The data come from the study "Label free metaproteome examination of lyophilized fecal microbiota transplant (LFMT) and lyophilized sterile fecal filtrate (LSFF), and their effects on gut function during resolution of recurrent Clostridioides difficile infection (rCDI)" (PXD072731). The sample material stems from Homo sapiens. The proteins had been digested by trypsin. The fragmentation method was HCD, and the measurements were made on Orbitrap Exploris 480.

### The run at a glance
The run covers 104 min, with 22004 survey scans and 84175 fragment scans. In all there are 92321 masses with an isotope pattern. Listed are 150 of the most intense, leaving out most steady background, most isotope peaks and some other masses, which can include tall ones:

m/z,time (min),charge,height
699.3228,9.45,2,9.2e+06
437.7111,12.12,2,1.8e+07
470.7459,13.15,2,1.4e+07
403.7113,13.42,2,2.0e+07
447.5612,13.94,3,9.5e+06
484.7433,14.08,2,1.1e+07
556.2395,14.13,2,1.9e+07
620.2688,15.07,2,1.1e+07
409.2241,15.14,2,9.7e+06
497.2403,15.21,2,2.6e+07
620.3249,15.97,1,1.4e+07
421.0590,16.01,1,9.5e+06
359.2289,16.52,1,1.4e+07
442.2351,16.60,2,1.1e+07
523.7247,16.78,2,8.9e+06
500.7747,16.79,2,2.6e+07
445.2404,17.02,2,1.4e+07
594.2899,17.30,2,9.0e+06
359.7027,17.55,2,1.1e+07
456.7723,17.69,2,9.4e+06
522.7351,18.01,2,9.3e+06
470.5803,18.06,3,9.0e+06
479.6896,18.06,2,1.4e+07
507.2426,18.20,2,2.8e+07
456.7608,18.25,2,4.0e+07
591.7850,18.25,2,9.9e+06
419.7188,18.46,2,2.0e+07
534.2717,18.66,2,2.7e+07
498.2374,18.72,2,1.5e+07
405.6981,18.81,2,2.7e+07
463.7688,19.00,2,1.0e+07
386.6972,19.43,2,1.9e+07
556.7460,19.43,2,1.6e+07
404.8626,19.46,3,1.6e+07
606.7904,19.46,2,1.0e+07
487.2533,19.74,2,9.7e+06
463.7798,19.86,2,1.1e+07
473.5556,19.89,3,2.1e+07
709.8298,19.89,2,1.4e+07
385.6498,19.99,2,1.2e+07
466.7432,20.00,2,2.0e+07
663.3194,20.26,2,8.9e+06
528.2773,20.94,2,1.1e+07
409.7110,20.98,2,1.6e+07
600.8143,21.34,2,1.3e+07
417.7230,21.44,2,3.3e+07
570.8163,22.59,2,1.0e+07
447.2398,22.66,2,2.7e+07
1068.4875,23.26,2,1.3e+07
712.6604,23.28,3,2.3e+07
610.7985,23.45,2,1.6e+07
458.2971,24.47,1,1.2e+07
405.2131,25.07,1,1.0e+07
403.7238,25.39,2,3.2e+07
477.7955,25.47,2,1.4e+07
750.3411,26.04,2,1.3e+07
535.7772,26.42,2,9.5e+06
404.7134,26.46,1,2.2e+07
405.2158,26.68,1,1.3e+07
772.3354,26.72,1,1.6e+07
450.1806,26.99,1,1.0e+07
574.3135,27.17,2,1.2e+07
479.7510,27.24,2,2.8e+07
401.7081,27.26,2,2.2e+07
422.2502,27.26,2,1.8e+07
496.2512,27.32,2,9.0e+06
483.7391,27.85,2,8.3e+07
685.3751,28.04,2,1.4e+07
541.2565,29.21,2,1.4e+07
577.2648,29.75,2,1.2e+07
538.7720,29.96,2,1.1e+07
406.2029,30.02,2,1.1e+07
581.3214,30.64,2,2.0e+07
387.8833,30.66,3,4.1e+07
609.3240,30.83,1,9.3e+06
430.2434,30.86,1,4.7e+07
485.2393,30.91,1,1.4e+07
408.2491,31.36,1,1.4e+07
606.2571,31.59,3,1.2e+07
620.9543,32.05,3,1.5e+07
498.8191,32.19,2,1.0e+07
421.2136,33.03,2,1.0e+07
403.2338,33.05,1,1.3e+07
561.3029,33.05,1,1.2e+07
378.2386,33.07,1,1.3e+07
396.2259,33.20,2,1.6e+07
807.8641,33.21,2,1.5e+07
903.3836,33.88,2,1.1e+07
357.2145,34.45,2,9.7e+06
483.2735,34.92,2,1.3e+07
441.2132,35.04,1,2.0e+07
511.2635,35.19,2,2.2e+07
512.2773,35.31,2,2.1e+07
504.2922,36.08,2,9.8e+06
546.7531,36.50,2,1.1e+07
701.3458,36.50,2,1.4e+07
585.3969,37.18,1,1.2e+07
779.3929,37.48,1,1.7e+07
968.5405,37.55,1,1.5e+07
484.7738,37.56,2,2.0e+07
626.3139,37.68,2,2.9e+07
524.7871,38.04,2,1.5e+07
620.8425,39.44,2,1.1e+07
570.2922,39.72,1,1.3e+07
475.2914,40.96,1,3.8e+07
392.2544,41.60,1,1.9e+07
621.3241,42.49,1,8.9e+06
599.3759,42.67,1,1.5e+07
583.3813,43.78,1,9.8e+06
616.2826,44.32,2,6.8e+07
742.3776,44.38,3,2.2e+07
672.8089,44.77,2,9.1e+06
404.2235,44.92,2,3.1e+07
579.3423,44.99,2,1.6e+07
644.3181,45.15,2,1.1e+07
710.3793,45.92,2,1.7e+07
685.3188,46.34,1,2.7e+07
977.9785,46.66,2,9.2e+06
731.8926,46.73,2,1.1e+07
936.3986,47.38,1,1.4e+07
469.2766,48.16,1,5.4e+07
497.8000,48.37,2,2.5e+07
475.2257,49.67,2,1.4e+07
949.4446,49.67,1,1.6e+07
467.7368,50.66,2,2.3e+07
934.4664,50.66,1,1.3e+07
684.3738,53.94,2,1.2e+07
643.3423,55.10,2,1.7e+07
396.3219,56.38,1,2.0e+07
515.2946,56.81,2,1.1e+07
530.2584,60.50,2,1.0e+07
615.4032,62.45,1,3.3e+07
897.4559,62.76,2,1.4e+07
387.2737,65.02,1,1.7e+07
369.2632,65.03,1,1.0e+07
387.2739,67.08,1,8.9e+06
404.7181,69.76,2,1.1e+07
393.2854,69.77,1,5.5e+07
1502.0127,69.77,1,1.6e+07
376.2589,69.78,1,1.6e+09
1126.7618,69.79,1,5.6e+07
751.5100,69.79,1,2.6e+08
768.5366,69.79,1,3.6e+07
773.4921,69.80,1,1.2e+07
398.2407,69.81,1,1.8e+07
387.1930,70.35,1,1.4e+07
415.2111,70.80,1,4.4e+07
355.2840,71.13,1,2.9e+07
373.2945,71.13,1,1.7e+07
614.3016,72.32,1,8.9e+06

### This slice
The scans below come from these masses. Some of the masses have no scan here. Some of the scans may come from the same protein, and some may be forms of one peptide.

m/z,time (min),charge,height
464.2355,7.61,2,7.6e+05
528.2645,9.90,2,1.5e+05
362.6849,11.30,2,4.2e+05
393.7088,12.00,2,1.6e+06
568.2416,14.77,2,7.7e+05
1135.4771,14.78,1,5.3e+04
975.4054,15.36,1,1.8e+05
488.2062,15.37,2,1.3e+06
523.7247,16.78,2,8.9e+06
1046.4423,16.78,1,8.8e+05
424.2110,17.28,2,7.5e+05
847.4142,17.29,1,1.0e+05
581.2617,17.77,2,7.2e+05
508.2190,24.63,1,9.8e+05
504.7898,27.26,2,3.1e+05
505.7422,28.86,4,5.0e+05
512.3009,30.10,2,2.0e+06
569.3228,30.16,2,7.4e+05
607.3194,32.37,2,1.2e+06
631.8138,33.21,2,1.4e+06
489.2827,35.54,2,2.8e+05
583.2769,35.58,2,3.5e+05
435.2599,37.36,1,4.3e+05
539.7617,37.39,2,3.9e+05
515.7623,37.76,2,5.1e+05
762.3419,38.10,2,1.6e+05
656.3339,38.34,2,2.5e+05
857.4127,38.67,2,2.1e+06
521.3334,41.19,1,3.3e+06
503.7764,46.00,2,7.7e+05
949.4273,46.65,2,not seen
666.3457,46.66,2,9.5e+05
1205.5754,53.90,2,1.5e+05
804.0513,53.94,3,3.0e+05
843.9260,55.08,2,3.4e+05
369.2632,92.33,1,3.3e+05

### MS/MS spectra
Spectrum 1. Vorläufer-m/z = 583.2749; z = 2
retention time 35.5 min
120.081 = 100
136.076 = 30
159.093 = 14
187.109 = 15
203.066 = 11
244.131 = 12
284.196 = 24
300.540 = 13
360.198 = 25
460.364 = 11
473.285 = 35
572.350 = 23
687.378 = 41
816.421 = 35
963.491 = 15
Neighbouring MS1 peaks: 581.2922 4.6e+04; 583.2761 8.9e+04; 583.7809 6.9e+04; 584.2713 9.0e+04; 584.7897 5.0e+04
Candidate peptides:
1) SDFEDVIGQR: firm
Peak annotations: y3 = 360.198, y4 = 473.285, y5 = 572.350, y6 = 687.378, y7 = 816.421, y8 = 963.491, b2 = 203.066, imm F = 120.081

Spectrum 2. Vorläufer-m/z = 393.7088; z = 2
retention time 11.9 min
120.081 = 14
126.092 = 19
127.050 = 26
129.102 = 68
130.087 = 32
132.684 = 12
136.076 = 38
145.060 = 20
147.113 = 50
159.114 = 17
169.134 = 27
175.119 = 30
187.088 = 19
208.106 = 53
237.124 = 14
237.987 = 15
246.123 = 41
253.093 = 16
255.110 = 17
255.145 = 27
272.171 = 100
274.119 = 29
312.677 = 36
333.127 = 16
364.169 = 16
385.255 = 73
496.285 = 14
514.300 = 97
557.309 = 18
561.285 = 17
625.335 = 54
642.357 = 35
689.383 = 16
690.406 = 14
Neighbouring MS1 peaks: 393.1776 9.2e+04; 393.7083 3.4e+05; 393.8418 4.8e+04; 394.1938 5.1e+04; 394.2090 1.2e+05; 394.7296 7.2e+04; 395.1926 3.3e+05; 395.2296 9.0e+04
Candidate peptides:
1) GSQELPR: firm
Peak annotations: y1 = 175.119, y2 = 272.171, y3 = 385.255, y4 = 514.300, y5 = 642.357, b2 = 145.060, y2-NH3 = 255.145, y4-H2O = 496.285, y5-NH3 = 625.335, y5-H2O 2+ = 312.677, b2-H2O = 127.050, b3-H2O = 255.110

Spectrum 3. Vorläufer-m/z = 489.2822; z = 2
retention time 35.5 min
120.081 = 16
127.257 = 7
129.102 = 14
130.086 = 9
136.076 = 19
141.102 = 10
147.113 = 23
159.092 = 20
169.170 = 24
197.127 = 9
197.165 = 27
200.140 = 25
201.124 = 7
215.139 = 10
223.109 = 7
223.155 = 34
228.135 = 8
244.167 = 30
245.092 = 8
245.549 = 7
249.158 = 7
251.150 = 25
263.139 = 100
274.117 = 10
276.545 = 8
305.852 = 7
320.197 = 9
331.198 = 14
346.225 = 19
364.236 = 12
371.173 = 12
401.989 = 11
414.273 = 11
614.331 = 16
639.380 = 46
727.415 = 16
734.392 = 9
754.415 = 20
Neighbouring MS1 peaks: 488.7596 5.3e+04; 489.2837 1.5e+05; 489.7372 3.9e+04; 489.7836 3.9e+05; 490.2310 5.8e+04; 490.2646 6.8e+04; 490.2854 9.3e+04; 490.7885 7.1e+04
Candidate peptides:
1) HILPWSPK: firm
Peak annotations: y1 = 147.113, y2 = 244.167, y3 = 331.198, y5 = 614.331, y6 = 727.415, b2 = 251.150, b3 = 364.236, y1-H2O = 129.102, y1-NH3 = 130.086, b3-H2O = 346.225, a2 = 223.155, int PWS = 371.173, imm W = 159.092

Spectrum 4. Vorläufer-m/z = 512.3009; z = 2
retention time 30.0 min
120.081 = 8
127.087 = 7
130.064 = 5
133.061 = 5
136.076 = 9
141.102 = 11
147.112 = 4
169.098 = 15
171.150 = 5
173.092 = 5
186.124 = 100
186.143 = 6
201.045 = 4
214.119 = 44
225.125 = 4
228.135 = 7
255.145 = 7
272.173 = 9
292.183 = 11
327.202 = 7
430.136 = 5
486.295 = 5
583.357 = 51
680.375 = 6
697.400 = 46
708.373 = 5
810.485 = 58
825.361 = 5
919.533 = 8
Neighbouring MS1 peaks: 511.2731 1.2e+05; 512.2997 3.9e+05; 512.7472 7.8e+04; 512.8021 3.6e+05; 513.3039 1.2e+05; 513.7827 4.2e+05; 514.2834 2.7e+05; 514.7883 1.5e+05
Candidate peptides:
1) NVINPTLPR: firm
Peak annotations: y2 = 272.173, y5 = 583.357, y5 2+ = 292.183, y6 = 697.400, y7 = 810.485, b2 = 214.119, b3 = 327.202, y2-NH3 = 255.145, y6-NH3 = 680.375, a2 = 186.124, int IN = 228.135

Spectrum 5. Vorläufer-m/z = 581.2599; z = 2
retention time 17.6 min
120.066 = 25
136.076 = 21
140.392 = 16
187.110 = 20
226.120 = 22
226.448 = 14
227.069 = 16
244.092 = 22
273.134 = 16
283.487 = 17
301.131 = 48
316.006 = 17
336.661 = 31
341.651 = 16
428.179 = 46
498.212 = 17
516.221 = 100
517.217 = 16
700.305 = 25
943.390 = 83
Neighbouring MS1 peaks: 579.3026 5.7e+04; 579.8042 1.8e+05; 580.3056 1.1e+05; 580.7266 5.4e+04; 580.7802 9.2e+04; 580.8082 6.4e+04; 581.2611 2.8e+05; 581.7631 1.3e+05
Candidate peptides:
1) HYTNPSQDVT: firm
Peak annotations: y1 = 120.066, b2 = 301.131, b4 = 516.221, b6 = 700.305, b8 = 943.390, b4-H2O = 498.212, b6-H2O 2+ = 341.651, a2 = 273.134, int QD = 244.092, int PSQD = 428.179, imm Y = 136.076

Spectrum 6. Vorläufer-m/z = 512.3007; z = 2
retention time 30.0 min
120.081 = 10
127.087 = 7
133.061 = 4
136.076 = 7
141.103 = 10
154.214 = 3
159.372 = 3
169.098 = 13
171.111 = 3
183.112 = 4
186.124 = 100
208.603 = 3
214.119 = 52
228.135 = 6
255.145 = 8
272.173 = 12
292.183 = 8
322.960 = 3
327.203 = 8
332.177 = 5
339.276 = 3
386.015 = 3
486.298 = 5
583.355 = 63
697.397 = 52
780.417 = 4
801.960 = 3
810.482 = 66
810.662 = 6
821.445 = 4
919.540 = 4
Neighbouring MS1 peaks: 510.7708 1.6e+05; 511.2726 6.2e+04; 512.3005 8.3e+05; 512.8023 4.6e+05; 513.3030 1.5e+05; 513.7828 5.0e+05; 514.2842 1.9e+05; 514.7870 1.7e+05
The same precursor as scan 4 and at about the same time. The peaks in common include that scan's b2, b3, y2, y5, y5 2+, y6 and y7.
Candidate peptides:
1) NVINPTLPR: firm
Peak annotations: y2 = 272.173, y4 = 486.298, y5 = 583.355, y5 2+ = 292.183, y6 = 697.397, y7 = 810.482, b2 = 214.119, b3 = 327.203, y2-NH3 = 255.145, a2 = 186.124, int IN = 228.135

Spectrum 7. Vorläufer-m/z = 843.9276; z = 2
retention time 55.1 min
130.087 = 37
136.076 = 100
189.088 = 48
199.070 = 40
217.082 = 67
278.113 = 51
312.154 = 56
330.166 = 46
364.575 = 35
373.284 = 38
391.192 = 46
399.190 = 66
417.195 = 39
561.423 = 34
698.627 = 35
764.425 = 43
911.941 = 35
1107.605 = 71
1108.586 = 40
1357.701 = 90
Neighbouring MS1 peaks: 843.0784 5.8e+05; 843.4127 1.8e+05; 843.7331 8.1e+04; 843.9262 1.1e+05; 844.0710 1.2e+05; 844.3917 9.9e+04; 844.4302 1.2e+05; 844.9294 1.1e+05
Candidate peptides:
1) DTISYTELDFELIK: good
Peak annotations: y3 = 373.284, y6 = 764.425, y9 = 1107.605, y11 = 1357.701, b2 = 217.082, b3 = 330.166, b4 = 417.195, y1-NH3 = 130.087, b2-H2O = 199.070, b3-H2O = 312.154, b4-H2O = 399.190, a2 = 189.088, imm Y = 136.076

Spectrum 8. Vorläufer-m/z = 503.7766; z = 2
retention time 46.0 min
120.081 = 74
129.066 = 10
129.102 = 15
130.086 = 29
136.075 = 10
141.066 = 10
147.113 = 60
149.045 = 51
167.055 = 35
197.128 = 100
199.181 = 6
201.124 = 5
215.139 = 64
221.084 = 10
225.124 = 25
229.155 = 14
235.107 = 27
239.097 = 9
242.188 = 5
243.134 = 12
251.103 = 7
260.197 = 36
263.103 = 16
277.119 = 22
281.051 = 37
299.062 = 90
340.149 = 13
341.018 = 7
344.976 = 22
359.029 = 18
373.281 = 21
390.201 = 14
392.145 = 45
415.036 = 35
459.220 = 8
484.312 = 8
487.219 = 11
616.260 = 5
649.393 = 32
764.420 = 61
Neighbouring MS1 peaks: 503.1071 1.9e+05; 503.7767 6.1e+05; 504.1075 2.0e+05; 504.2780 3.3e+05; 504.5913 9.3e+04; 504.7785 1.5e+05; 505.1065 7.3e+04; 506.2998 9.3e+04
Candidate peptides:
1) ELDFELIK: firm
Peak annotations: y1 = 147.113, y2 = 260.197, y3 = 373.281, y5 = 649.393, y6 = 764.420, b2 = 243.134, y1-H2O = 129.102, y1-NH3 = 130.086, y2-H2O = 242.188, y4-H2O = 484.312, b2-H2O = 225.124, b3-H2O = 340.149, b4-H2O = 487.219, b5-H2O = 616.260, a2 = 215.139, int DF-CO = 235.107, int DF = 263.103, int FE = 277.119, int FEL = 390.201, int DFE = 392.145, imm F = 120.081

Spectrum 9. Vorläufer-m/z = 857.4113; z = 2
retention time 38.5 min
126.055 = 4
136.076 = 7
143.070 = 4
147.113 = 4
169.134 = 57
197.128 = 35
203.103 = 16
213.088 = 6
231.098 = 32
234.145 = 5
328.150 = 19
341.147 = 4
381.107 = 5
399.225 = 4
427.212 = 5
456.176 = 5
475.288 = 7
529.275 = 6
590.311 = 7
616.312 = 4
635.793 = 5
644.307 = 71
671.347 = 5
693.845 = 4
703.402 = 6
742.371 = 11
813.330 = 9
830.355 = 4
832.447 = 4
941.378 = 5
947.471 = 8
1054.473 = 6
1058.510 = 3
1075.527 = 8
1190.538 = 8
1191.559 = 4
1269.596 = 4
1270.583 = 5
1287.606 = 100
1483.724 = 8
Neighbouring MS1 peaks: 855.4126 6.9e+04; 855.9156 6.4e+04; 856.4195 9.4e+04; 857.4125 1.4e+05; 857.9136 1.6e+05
Candidate peptides:
1) TEPVPDQDELDQLSK: firm
Peak annotations: y1 = 147.113, y2 = 234.145, y4 = 475.288, y5 = 590.311, y6 = 703.402, y7 = 832.447, y8 = 947.471, y9 = 1075.527, y10 = 1190.538, y11 = 1287.606, y11 2+ = 644.307, y12 2+ = 693.845, y13 = 1483.724, y13 2+ = 742.371, b2 = 231.098, b3 = 328.150, b4 = 427.212, y9-NH3 = 1058.510, y11-H2O = 1269.596, y11-NH3 = 1270.583, y11-NH3 2+ = 635.793, b2-H2O = 213.088, a2 = 203.103, a4 = 399.225, int PV-CO = 169.134, int PV = 197.128, int PDQ = 341.147, int PDQD = 456.176

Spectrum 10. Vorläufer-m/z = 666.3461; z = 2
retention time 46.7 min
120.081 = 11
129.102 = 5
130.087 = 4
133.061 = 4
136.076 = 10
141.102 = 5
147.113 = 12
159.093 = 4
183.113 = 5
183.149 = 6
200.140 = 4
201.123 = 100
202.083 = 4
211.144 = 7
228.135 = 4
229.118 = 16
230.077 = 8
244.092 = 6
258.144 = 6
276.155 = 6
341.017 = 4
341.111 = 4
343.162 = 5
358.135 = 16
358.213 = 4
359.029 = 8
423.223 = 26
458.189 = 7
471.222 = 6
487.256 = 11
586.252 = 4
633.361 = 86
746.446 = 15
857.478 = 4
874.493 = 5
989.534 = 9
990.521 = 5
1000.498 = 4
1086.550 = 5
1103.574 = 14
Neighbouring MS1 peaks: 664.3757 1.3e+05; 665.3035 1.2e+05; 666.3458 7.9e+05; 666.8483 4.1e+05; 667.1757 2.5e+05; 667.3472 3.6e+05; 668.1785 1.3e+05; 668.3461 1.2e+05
Candidate peptides:
1) DINDQIPIFEK: firm
Peak annotations: y1 = 147.113, y2 = 276.155, y3 = 423.223, y5 = 633.361, y6 = 746.446, y8 = 989.534, y9 = 1103.574, b2 = 229.118, b3 = 343.162, b4 = 458.189, b5 = 586.252, y1-H2O = 129.102, y1-NH3 = 130.087, y2-H2O = 258.144, y7-NH3 = 857.478, y9-NH3 = 1086.550, a2 = 201.123, int IP-CO = 183.149, int IN-CO = 200.140, int ND-CO = 202.083, int IP = 211.144, int IN = 228.135, int ND = 230.077, int DQ = 244.092, int NDQ = 358.135, int PIF = 358.213, int INDQ = 471.222, int PIFE = 487.256, imm F = 120.081

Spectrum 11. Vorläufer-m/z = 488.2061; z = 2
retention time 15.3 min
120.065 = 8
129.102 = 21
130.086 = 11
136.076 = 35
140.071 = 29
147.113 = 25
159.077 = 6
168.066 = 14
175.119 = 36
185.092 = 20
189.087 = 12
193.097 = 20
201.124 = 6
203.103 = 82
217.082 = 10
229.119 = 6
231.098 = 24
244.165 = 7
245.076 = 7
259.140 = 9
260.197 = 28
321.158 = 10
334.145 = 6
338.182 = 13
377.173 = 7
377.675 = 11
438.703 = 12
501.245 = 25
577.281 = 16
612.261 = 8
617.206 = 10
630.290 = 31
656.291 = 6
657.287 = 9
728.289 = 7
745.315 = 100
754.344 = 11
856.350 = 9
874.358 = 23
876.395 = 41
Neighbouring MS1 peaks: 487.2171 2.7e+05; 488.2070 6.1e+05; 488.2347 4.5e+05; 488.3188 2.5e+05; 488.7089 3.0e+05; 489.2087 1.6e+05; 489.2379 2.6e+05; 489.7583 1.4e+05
Candidate peptides:
1) TEDEYYR: firm
Peak annotations: y1 = 175.119, y2 = 338.182, y3 = 501.245, y4 = 630.290, y5 = 745.315, y6 = 874.358, b2 = 231.098, y2-NH3 = 321.158, y5-NH3 = 728.289, y6-H2O = 856.350, a2 = 203.103, int ED-CO = 217.082, int ED = 245.076, imm Y = 136.076

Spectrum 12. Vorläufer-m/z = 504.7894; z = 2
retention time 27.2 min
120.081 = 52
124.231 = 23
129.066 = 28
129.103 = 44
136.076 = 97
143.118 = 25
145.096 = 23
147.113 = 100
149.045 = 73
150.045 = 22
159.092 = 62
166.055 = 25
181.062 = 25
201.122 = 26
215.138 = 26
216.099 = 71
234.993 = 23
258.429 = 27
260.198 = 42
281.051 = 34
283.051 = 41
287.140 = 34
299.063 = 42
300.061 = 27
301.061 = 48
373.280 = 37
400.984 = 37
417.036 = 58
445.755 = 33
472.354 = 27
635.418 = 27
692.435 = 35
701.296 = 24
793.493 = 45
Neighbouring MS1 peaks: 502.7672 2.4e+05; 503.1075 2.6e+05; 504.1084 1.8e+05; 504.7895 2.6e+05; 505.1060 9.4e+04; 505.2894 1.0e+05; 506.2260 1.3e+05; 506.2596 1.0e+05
Candidate peptides:
1) TNTGYVIIK: firm
Peak annotations: y1 = 147.113, y2 = 260.198, y3 = 373.280, y4 = 472.354, y5 = 635.418, y6 = 692.435, y7 = 793.493, b2 = 216.099, y1-H2O = 129.103, y8-NH3 2+ = 445.755, imm Y = 136.076

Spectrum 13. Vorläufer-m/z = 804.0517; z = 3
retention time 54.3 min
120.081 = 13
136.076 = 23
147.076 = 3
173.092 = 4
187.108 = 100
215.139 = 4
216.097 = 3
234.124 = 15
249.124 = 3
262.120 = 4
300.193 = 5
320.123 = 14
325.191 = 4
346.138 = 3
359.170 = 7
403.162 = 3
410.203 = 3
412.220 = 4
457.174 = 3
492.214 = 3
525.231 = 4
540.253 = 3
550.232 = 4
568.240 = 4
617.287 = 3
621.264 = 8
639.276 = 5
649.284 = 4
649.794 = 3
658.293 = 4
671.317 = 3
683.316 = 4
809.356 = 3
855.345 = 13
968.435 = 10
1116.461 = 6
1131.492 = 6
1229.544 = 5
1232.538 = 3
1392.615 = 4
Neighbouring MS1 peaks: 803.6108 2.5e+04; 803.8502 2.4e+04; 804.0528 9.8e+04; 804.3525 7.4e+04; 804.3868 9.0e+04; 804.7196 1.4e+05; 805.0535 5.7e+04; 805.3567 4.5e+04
Candidate peptides:
1) NFPPSQDASGDLYTTSSQLTLPA: good
Peak annotations: y2 = 187.108, y3 = 300.193, b2 = 262.120, b3 = 359.170, b6 = 671.317, b11 = 1116.461, b12 = 1229.544, b13 = 1392.615, a2 = 234.124, int LT = 215.139, int SQ = 216.097, int PPSQ = 410.203, int PPSQD = 525.231, imm F = 120.081, imm Y = 136.076

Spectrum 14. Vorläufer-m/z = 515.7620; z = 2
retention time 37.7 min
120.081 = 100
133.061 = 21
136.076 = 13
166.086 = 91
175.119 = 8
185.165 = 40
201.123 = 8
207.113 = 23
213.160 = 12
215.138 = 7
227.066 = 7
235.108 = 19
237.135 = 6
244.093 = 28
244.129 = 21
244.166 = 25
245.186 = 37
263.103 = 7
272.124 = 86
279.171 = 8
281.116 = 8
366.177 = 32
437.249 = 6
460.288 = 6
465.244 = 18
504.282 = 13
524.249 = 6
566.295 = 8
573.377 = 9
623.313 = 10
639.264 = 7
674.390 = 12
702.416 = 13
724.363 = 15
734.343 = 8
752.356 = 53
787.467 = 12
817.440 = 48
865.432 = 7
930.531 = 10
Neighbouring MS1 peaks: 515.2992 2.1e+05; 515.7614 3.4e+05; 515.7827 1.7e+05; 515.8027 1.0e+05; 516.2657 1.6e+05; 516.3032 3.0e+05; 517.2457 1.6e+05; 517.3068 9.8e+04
Candidate peptides:
1) IDHVTGEIF: firm
Peak annotations: y1 = 166.086, y2 = 279.171, b3 = 366.177, b4 = 465.244, b5 = 566.295, b6 = 623.313, b7 = 752.356, b8 = 865.432, b7-H2O = 734.343, a2 = 201.123, a4 = 437.249, a7 = 724.363, imm F = 120.081

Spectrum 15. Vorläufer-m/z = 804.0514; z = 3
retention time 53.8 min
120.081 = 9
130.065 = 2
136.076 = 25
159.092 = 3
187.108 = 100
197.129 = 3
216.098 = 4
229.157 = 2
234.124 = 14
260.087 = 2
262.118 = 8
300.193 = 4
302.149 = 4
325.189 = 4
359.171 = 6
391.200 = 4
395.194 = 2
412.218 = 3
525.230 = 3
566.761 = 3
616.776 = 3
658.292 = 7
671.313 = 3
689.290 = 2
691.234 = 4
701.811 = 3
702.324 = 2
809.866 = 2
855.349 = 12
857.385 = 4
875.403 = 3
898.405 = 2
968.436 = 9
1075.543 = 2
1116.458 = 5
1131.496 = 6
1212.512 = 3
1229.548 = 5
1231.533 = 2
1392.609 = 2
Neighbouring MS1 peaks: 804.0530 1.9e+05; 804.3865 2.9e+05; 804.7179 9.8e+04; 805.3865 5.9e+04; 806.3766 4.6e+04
Same precursor as scan 13. The peaks in common include that scan's b2, b3, b6, b11, b12, b13, y2 and y3.
Candidate peptides:
1) NFPPSQDASGDLYTTSSQLTLPA: good
Peak annotations: y2 = 187.108, y3 = 300.193, b2 = 262.118, b3 = 359.171, b6 = 671.313, b8 = 857.385, b11 = 1116.458, b12 = 1229.548, b13 = 1392.609, b12-NH3 = 1212.512, a2 = 234.124, int SQ = 216.098, int SGD = 260.087, int PPSQD = 525.230, imm F = 120.081, imm Y = 136.076

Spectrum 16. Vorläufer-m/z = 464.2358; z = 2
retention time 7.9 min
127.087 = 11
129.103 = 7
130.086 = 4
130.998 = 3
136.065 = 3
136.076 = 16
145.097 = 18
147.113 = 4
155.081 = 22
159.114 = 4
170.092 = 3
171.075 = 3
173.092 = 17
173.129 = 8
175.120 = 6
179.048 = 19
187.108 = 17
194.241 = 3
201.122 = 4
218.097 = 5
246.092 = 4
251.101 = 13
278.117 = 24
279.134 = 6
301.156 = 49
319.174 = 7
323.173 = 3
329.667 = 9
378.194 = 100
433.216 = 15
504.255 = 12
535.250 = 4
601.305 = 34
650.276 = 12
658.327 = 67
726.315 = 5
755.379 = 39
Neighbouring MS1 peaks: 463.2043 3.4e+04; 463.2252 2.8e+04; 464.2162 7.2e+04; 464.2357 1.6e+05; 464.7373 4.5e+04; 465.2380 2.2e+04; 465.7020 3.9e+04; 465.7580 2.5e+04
Candidate peptides:
1) ATPGPANSGR: firm
Peak annotations: y1 = 175.120, y3 = 319.174, y4 = 433.216, y5 = 504.255, y6 = 601.305, y6 2+ = 301.156, y7 = 658.327, y7 2+ = 329.667, y8 = 755.379, y8 2+ = 378.194, b2 = 173.092, b2-H2O = 155.081, a2 = 145.097, int PGPA = 323.173

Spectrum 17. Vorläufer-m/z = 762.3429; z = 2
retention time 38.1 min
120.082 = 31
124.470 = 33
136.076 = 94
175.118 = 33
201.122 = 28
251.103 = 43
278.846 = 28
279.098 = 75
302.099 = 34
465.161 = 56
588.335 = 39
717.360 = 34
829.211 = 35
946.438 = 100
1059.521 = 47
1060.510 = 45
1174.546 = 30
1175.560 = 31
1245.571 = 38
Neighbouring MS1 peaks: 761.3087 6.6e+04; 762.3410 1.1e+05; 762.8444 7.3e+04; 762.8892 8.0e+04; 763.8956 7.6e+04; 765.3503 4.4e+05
Candidate peptides:
1) YDADLNDEWVQR: firm
Peak annotations: y1 = 175.118, y5 = 717.360, y7 = 946.438, y8 = 1059.521, y9 = 1174.546, y10 = 1245.571, b2 = 279.098, b4 = 465.161, a2 = 251.103, int DAD = 302.099, imm Y = 136.076

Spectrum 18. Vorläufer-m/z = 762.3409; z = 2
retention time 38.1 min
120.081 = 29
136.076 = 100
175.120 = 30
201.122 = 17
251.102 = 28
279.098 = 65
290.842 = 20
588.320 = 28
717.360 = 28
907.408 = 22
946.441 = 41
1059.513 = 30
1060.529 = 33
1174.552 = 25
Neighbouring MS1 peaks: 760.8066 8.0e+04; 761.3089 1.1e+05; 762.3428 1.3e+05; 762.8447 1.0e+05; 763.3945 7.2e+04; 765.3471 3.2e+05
The same precursor as scan 17 and at about the same time. The peaks in common include scan 17's b2, y1, y5, y7, y8 and y9.
Candidate peptides:
1) YDADLNDEWVQR: firm
Peak annotations: y1 = 175.120, y4 = 588.320, y5 = 717.360, y7 = 946.441, y8 = 1059.513, y9 = 1174.552, b2 = 279.098, a2 = 251.102, imm Y = 136.076

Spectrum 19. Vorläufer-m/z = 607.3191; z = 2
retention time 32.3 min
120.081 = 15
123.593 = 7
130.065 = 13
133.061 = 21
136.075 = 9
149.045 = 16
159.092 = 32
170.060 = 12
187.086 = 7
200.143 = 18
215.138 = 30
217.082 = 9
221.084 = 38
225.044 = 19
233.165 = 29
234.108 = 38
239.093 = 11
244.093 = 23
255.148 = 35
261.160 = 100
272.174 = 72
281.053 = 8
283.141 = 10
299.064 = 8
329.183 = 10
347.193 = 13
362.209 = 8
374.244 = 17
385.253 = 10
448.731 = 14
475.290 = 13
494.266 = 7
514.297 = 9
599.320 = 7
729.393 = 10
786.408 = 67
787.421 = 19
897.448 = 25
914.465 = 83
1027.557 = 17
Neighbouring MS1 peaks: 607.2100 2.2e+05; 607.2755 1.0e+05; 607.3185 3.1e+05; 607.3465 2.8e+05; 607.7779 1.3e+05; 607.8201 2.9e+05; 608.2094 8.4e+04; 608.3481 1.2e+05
Against scan 2, this peptide measures about 427.22 Da heavier. Recurring here: scan 2's y2, y3 and y4.
Candidate peptides:
1) WLQGSQELPR: firm
Peak annotations: y2 = 272.174, y3 = 385.253, y4 = 514.297, y6 = 729.393, y7 = 786.408, y8 = 914.465, y9 = 1027.557, y2-NH3 = 255.148, y8-NH3 = 897.448, y8-H2O 2+ = 448.731, imm W = 159.092

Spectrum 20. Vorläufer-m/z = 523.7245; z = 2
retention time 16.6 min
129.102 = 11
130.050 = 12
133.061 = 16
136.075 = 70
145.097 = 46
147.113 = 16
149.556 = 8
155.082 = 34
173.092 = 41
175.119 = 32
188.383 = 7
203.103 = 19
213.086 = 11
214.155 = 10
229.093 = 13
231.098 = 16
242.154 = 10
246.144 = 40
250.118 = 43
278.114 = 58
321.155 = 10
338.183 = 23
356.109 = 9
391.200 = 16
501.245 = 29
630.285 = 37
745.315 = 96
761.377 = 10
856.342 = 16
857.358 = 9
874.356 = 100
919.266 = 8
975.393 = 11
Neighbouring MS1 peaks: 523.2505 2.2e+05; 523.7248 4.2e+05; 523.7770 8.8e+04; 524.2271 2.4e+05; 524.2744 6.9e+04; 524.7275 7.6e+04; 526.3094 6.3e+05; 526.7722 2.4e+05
Compared with scan 11, the neutral mass is about 71.04 Da heavier. Recurring here: that scan's y1, y2, y3, y4, y5 and y6.
Candidate peptides:
1) ATEDEYYR: firm
Peak annotations: y1 = 175.119, y2 = 338.183, y3 = 501.245, y4 = 630.285, y5 = 745.315, y6 = 874.356, y7 = 975.393, b2 = 173.092, y2-NH3 = 321.155, y6-H2O = 856.342, b2-H2O = 155.082, a2 = 145.097, int TE-CO = 203.103, int TE-H2O = 213.086, int TE = 231.098, imm Y = 136.075

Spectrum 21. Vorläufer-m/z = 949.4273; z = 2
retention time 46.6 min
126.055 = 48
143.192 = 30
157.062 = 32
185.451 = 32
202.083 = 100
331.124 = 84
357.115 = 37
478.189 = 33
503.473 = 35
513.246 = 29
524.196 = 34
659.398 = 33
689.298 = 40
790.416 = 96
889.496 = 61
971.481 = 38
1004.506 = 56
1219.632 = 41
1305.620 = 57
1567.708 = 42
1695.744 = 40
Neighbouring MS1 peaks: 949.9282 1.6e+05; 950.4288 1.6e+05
Candidate peptides:
1) SNEFDSDVDVGDLQMVK: good
Peak annotations: y7 = 790.416, y8 = 889.496, y9 = 1004.506, y12 = 1305.620, y14 = 1567.708, b2 = 202.083, b3 = 331.124, b4 = 478.189

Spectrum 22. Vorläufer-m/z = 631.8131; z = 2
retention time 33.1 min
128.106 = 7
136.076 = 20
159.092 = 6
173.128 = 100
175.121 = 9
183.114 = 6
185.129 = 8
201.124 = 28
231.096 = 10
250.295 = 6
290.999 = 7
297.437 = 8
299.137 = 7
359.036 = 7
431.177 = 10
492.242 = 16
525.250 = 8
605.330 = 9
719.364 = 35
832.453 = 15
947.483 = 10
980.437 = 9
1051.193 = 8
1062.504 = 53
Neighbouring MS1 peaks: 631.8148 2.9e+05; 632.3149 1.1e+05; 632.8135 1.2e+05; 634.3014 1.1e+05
Candidate peptides:
1) SIDDINLSETR: firm
Peak annotations: y1 = 175.121, y4 = 492.242, y5 = 605.330, y6 = 719.364, y7 = 832.453, y8 = 947.483, y9 = 1062.504, b2 = 201.124, b4 = 431.177, b2-H2O = 183.114, a2 = 173.128, int ET = 231.096

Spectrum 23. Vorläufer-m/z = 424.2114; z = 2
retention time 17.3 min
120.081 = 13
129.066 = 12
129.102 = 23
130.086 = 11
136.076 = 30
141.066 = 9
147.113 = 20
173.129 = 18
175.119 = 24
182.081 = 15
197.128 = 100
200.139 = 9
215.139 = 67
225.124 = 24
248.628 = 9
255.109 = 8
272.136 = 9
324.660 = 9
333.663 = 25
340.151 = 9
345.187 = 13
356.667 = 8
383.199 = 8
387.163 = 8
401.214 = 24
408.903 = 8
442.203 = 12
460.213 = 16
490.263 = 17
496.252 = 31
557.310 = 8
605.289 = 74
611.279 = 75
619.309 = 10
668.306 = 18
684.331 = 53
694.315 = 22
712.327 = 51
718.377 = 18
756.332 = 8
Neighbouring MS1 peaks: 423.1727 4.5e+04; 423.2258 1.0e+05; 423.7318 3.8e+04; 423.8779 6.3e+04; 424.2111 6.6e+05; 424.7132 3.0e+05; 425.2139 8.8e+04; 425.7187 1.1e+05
Candidate peptides:
1) ELDRDTV: firm
Peak annotations: y4 = 490.263, y5 = 605.289, y6 = 718.377, b2-H2O = 225.124, b3-H2O = 340.151, b4-H2O = 496.252, b4-H2O 2+ = 248.628, b5-H2O = 611.279, b6-H2O = 712.327, b6-H2O 2+ = 356.667, a2 = 215.139, int DR = 272.136, int DRD = 387.163

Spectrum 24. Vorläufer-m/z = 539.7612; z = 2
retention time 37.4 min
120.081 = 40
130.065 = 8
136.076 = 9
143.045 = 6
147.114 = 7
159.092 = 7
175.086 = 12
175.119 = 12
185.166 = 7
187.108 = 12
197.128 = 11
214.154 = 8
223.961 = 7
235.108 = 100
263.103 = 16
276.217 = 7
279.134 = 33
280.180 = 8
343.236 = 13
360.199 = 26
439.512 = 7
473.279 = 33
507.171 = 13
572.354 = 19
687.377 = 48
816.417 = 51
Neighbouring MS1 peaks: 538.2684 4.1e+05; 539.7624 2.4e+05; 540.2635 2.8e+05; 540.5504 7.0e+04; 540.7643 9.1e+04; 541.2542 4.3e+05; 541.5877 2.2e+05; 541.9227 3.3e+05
Relative to scan 1, this peptide measures about 87.03 Da lighter. Shared peaks include scan 1's y3, y4, y5, y6 and y7.
Candidate peptides:
1) DFEDVIGQR: firm
Peak annotations: y1 = 175.119, y3 = 360.199, y4 = 473.279, y5 = 572.354, y6 = 687.377, y7 = 816.417, b2 = 263.103, b4 = 507.171, a2 = 235.108, imm F = 120.081

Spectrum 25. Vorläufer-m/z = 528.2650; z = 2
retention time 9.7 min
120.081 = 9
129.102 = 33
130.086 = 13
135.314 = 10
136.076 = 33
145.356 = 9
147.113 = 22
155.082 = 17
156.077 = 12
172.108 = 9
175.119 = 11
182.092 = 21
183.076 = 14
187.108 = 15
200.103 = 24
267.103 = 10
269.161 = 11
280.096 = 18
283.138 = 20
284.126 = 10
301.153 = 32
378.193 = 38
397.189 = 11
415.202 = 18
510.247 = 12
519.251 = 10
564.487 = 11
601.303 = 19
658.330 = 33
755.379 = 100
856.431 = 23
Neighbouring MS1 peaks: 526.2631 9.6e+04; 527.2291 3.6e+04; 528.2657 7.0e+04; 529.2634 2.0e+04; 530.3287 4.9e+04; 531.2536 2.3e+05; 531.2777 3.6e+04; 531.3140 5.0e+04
Relative to scan 16, the neutral mass is about 128.06 Da heavier. Shared peaks include that scan's y1, y6, y7, y8 and y8 2+. Moved by the same mass: that scan's b2 to 301.153 (b3 here).
Candidate peptides:
1) QATPGPANSGR: firm
Peak annotations: y1 = 175.119, y6 = 601.303, y7 = 658.330, y8 = 755.379, y8 2+ = 378.193, y9 = 856.431, b2 = 200.103, b3 = 301.153, y4-H2O = 415.202, b2-H2O = 182.092, b2-NH3 = 183.076, b3-H2O = 283.138, b3-NH3 = 284.126, a2 = 172.108, prec-H2O 2+ = 519.251, int PG = 155.082

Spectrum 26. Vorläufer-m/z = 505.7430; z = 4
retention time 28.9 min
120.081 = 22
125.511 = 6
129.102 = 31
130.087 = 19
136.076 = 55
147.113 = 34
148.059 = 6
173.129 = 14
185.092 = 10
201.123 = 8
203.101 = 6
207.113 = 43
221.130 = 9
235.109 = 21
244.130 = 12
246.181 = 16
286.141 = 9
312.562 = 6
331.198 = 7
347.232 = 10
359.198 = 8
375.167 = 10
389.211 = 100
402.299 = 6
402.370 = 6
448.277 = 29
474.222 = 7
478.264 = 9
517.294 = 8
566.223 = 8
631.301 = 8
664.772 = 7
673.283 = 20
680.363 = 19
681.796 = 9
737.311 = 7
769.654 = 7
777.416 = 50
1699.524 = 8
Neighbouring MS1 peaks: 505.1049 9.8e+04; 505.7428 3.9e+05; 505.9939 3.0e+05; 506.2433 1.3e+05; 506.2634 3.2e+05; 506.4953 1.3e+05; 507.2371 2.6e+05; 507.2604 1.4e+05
Candidate peptides:
1) KDTEEEDFHVDQVTTVK: firm
Peak annotations: y1 = 147.113, y2 = 246.181, y3 = 347.232, y4 = 448.277, y16 3+ = 631.301, b2 = 244.130, b4 = 474.222, b9 2+ = 566.223, b11 2+ = 673.283, b12 2+ = 737.311, y1-H2O = 129.102, y1-NH3 = 130.087, b11-NH3 2+ = 664.772, imm F = 120.081

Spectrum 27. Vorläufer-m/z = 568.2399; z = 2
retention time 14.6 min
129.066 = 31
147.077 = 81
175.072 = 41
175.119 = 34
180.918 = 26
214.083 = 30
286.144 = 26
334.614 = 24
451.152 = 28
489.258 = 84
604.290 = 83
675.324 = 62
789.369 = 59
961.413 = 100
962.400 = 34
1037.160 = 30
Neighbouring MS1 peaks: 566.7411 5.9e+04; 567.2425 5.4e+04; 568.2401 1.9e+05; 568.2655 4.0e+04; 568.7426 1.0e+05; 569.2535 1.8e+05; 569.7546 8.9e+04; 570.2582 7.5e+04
Candidate peptides:
1) SSGDNADWQR: firm
Peak annotations: y1 = 175.119, y3 = 489.258, y4 = 604.290, y5 = 675.324, y6 = 789.369, y8 = 961.413, b2 = 175.072, b3-H2O = 214.083, a2 = 147.077

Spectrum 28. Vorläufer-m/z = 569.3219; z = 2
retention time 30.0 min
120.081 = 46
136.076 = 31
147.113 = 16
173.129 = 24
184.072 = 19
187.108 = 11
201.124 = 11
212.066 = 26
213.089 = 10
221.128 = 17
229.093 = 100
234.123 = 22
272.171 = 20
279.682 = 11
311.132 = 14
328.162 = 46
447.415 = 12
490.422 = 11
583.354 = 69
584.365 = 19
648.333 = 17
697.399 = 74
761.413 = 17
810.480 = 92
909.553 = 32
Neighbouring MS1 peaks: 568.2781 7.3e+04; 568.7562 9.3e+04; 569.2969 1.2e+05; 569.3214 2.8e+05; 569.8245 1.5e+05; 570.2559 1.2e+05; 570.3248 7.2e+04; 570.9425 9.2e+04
Relative to scan 4, this peptide measures about 114.04 Da heavier. Shared peaks include that scan's y2, y5, y6 and y7. Moved by the same mass: that scan's b2 to 328.162 (b3 here).
Candidate peptides:
1) NNVINPTLPR: firm
Peak annotations: y2 = 272.171, y5 = 583.354, y6 = 697.399, y7 = 810.480, y8 = 909.553, b2 = 229.093, b3 = 328.162, b2-NH3 = 212.066, b3-NH3 = 311.132

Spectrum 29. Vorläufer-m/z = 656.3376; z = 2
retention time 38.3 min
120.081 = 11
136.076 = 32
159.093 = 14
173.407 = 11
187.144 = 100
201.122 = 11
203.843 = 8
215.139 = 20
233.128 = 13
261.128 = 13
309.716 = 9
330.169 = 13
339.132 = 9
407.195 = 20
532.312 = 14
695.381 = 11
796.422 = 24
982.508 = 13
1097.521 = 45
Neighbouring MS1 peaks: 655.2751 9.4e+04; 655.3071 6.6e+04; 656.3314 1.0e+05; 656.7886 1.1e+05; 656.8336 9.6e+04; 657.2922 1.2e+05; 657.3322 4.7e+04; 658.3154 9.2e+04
Candidate peptides:
1) TIDWTYSQGIK: good
Peak annotations: y5 = 532.312, y6 = 695.381, y7 = 796.422, y8 = 982.508, y9 = 1097.521, b2 = 215.139, b3 = 330.169, a2 = 187.144, imm Y = 136.076, imm W = 159.093

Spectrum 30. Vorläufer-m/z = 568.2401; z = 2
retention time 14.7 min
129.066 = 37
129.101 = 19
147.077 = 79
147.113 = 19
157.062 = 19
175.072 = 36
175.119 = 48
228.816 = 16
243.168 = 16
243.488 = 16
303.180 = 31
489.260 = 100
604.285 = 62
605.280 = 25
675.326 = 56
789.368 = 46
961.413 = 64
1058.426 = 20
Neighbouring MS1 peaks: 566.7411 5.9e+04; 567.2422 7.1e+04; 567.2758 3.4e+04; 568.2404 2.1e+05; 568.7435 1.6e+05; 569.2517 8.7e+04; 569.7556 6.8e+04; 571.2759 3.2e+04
The same precursor as scan 27 and at about the same time. Shared peaks include that scan's b2, y1, y3, y4, y5, y6 and y8.
Candidate peptides:
1) SSGDNADWQR: firm
Peak annotations: y1 = 175.119, y2 = 303.180, y3 = 489.260, y4 = 604.285, y5 = 675.326, y6 = 789.368, y8 = 961.413, b2 = 175.072, b2-H2O = 157.062, a2 = 147.077

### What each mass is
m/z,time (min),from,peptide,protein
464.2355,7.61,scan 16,ATPGPANSGR,CEACAM1
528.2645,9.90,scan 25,QATPGPANSGR,CEACAM1
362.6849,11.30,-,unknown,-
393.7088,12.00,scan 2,GSQELPR,Immunoglobulin alpha-2 heavy chain (P0DOX2) (or a close relative)
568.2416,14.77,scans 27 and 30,SSGDNADWQR,MEP1B
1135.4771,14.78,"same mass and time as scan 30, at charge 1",SSGDNADWQR,MEP1B
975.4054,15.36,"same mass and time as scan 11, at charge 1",TEDEYYR,CST4 (or a close relative)
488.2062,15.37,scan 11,TEDEYYR,CST4 (or a close relative)
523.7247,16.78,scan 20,ATEDEYYR,CST4 (or a close relative)
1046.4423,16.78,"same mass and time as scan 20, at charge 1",ATEDEYYR,CST4 (or a close relative)
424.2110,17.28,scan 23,ELDRDTV,SERPINA1
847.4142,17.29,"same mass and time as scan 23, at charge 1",ELDRDTV,SERPINA1
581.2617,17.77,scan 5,HYTNPSQDVT,IGHA1
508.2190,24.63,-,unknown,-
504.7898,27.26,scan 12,TNTGYVIIK,CDH17
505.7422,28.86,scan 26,KDTEEEDFHVDQVTTVK,SERPINA1
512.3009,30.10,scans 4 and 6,NVINPTLPR,PNLIP
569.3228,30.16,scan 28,NNVINPTLPR,PNLIP
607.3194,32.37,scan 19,WLQGSQELPR,Immunoglobulin alpha-2 heavy chain (P0DOX2) (or a close relative)
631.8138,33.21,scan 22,SIDDINLSETR,MEP1B
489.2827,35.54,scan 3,HILPWSPK,PNLIP
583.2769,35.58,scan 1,SDFEDVIGQR,MEP1B
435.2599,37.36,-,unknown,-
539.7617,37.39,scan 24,DFEDVIGQR,MEP1B
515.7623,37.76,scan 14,IDHVTGEIF,CDH17
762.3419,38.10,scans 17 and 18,YDADLNDEWVQR,CST4
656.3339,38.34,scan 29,TIDWTYSQGIK,CPA1
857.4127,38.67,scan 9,TEPVPDQDELDQLSK,CPA1
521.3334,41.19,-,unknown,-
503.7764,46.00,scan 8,ELDFELIK,OLFM4
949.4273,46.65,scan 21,SNEFDSDVDVGDLQMVK,PNLIP
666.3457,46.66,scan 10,DINDQIPIFEK,CDH17
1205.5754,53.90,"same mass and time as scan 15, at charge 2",NFPPSQDASGDLYTTSSQLTLPA,Immunoglobulin alpha-2 heavy chain (P0DOX2) (or a close relative)
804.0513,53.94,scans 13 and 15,NFPPSQDASGDLYTTSSQLTLPA,Immunoglobulin alpha-2 heavy chain (P0DOX2) (or a close relative)
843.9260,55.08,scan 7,DTISYTELDFELIK,OLFM4
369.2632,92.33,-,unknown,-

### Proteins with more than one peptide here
- Scans 1, 22, 24, 27 and 30: 4 peptides of Meprin A subunit beta (MEP1B, Q16820). These scans cover residues 229-238, 278-287 and 416-426 of its 701 residues.
- Scans 2, 13, 15 and 19: 3 peptides of Immunoglobulin alpha-2 heavy chain (P0DOX2). These scans cover residues 167-189 and 366-375 of its 455 residues. Each could also come from a close relative.
- Scans 3, 4, 6, 21 and 28: 4 peptides of Pancreatic triacylglycerol lipase (PNLIP, P16233). These scans cover residues 42-49, 400-416 and 421-430 of its 465 residues.
- Scans 7 and 8: 2 peptides of Olfactomedin-4 (OLFM4, Q6UX06). These scans cover residues 147-160 of its 510 residues.
- Scans 9 and 29: 2 peptides of Carboxypeptidase A1 (CPA1, P15085). These scans cover residues 320-334 and 364-374 of its 419 residues.
- Scans 10, 12 and 14: 3 peptides of Cadherin-17 (CDH17, Q12864). These scans cover residues 441-451, 508-516 and 612-620 of its 832 residues.
- Scans 11, 17, 18 and 20: 3 peptides of Cystatin-S (CST4, P01036). These scans cover residues 35-46 and 58-65 of its 141 residues. 2 of the peptides could also come from a close relative.
- Scans 16 and 25: 2 peptides of Cell adhesion molecule CEACAM1 (CEACAM1, P13688). These scans cover residues 88-98 of its 526 residues.
- Scans 23 and 26: 2 peptides of Alpha-1-antitrypsin (SERPINA1, P01009). These scans cover residues 199-205 and 225-241 of its 418 residues.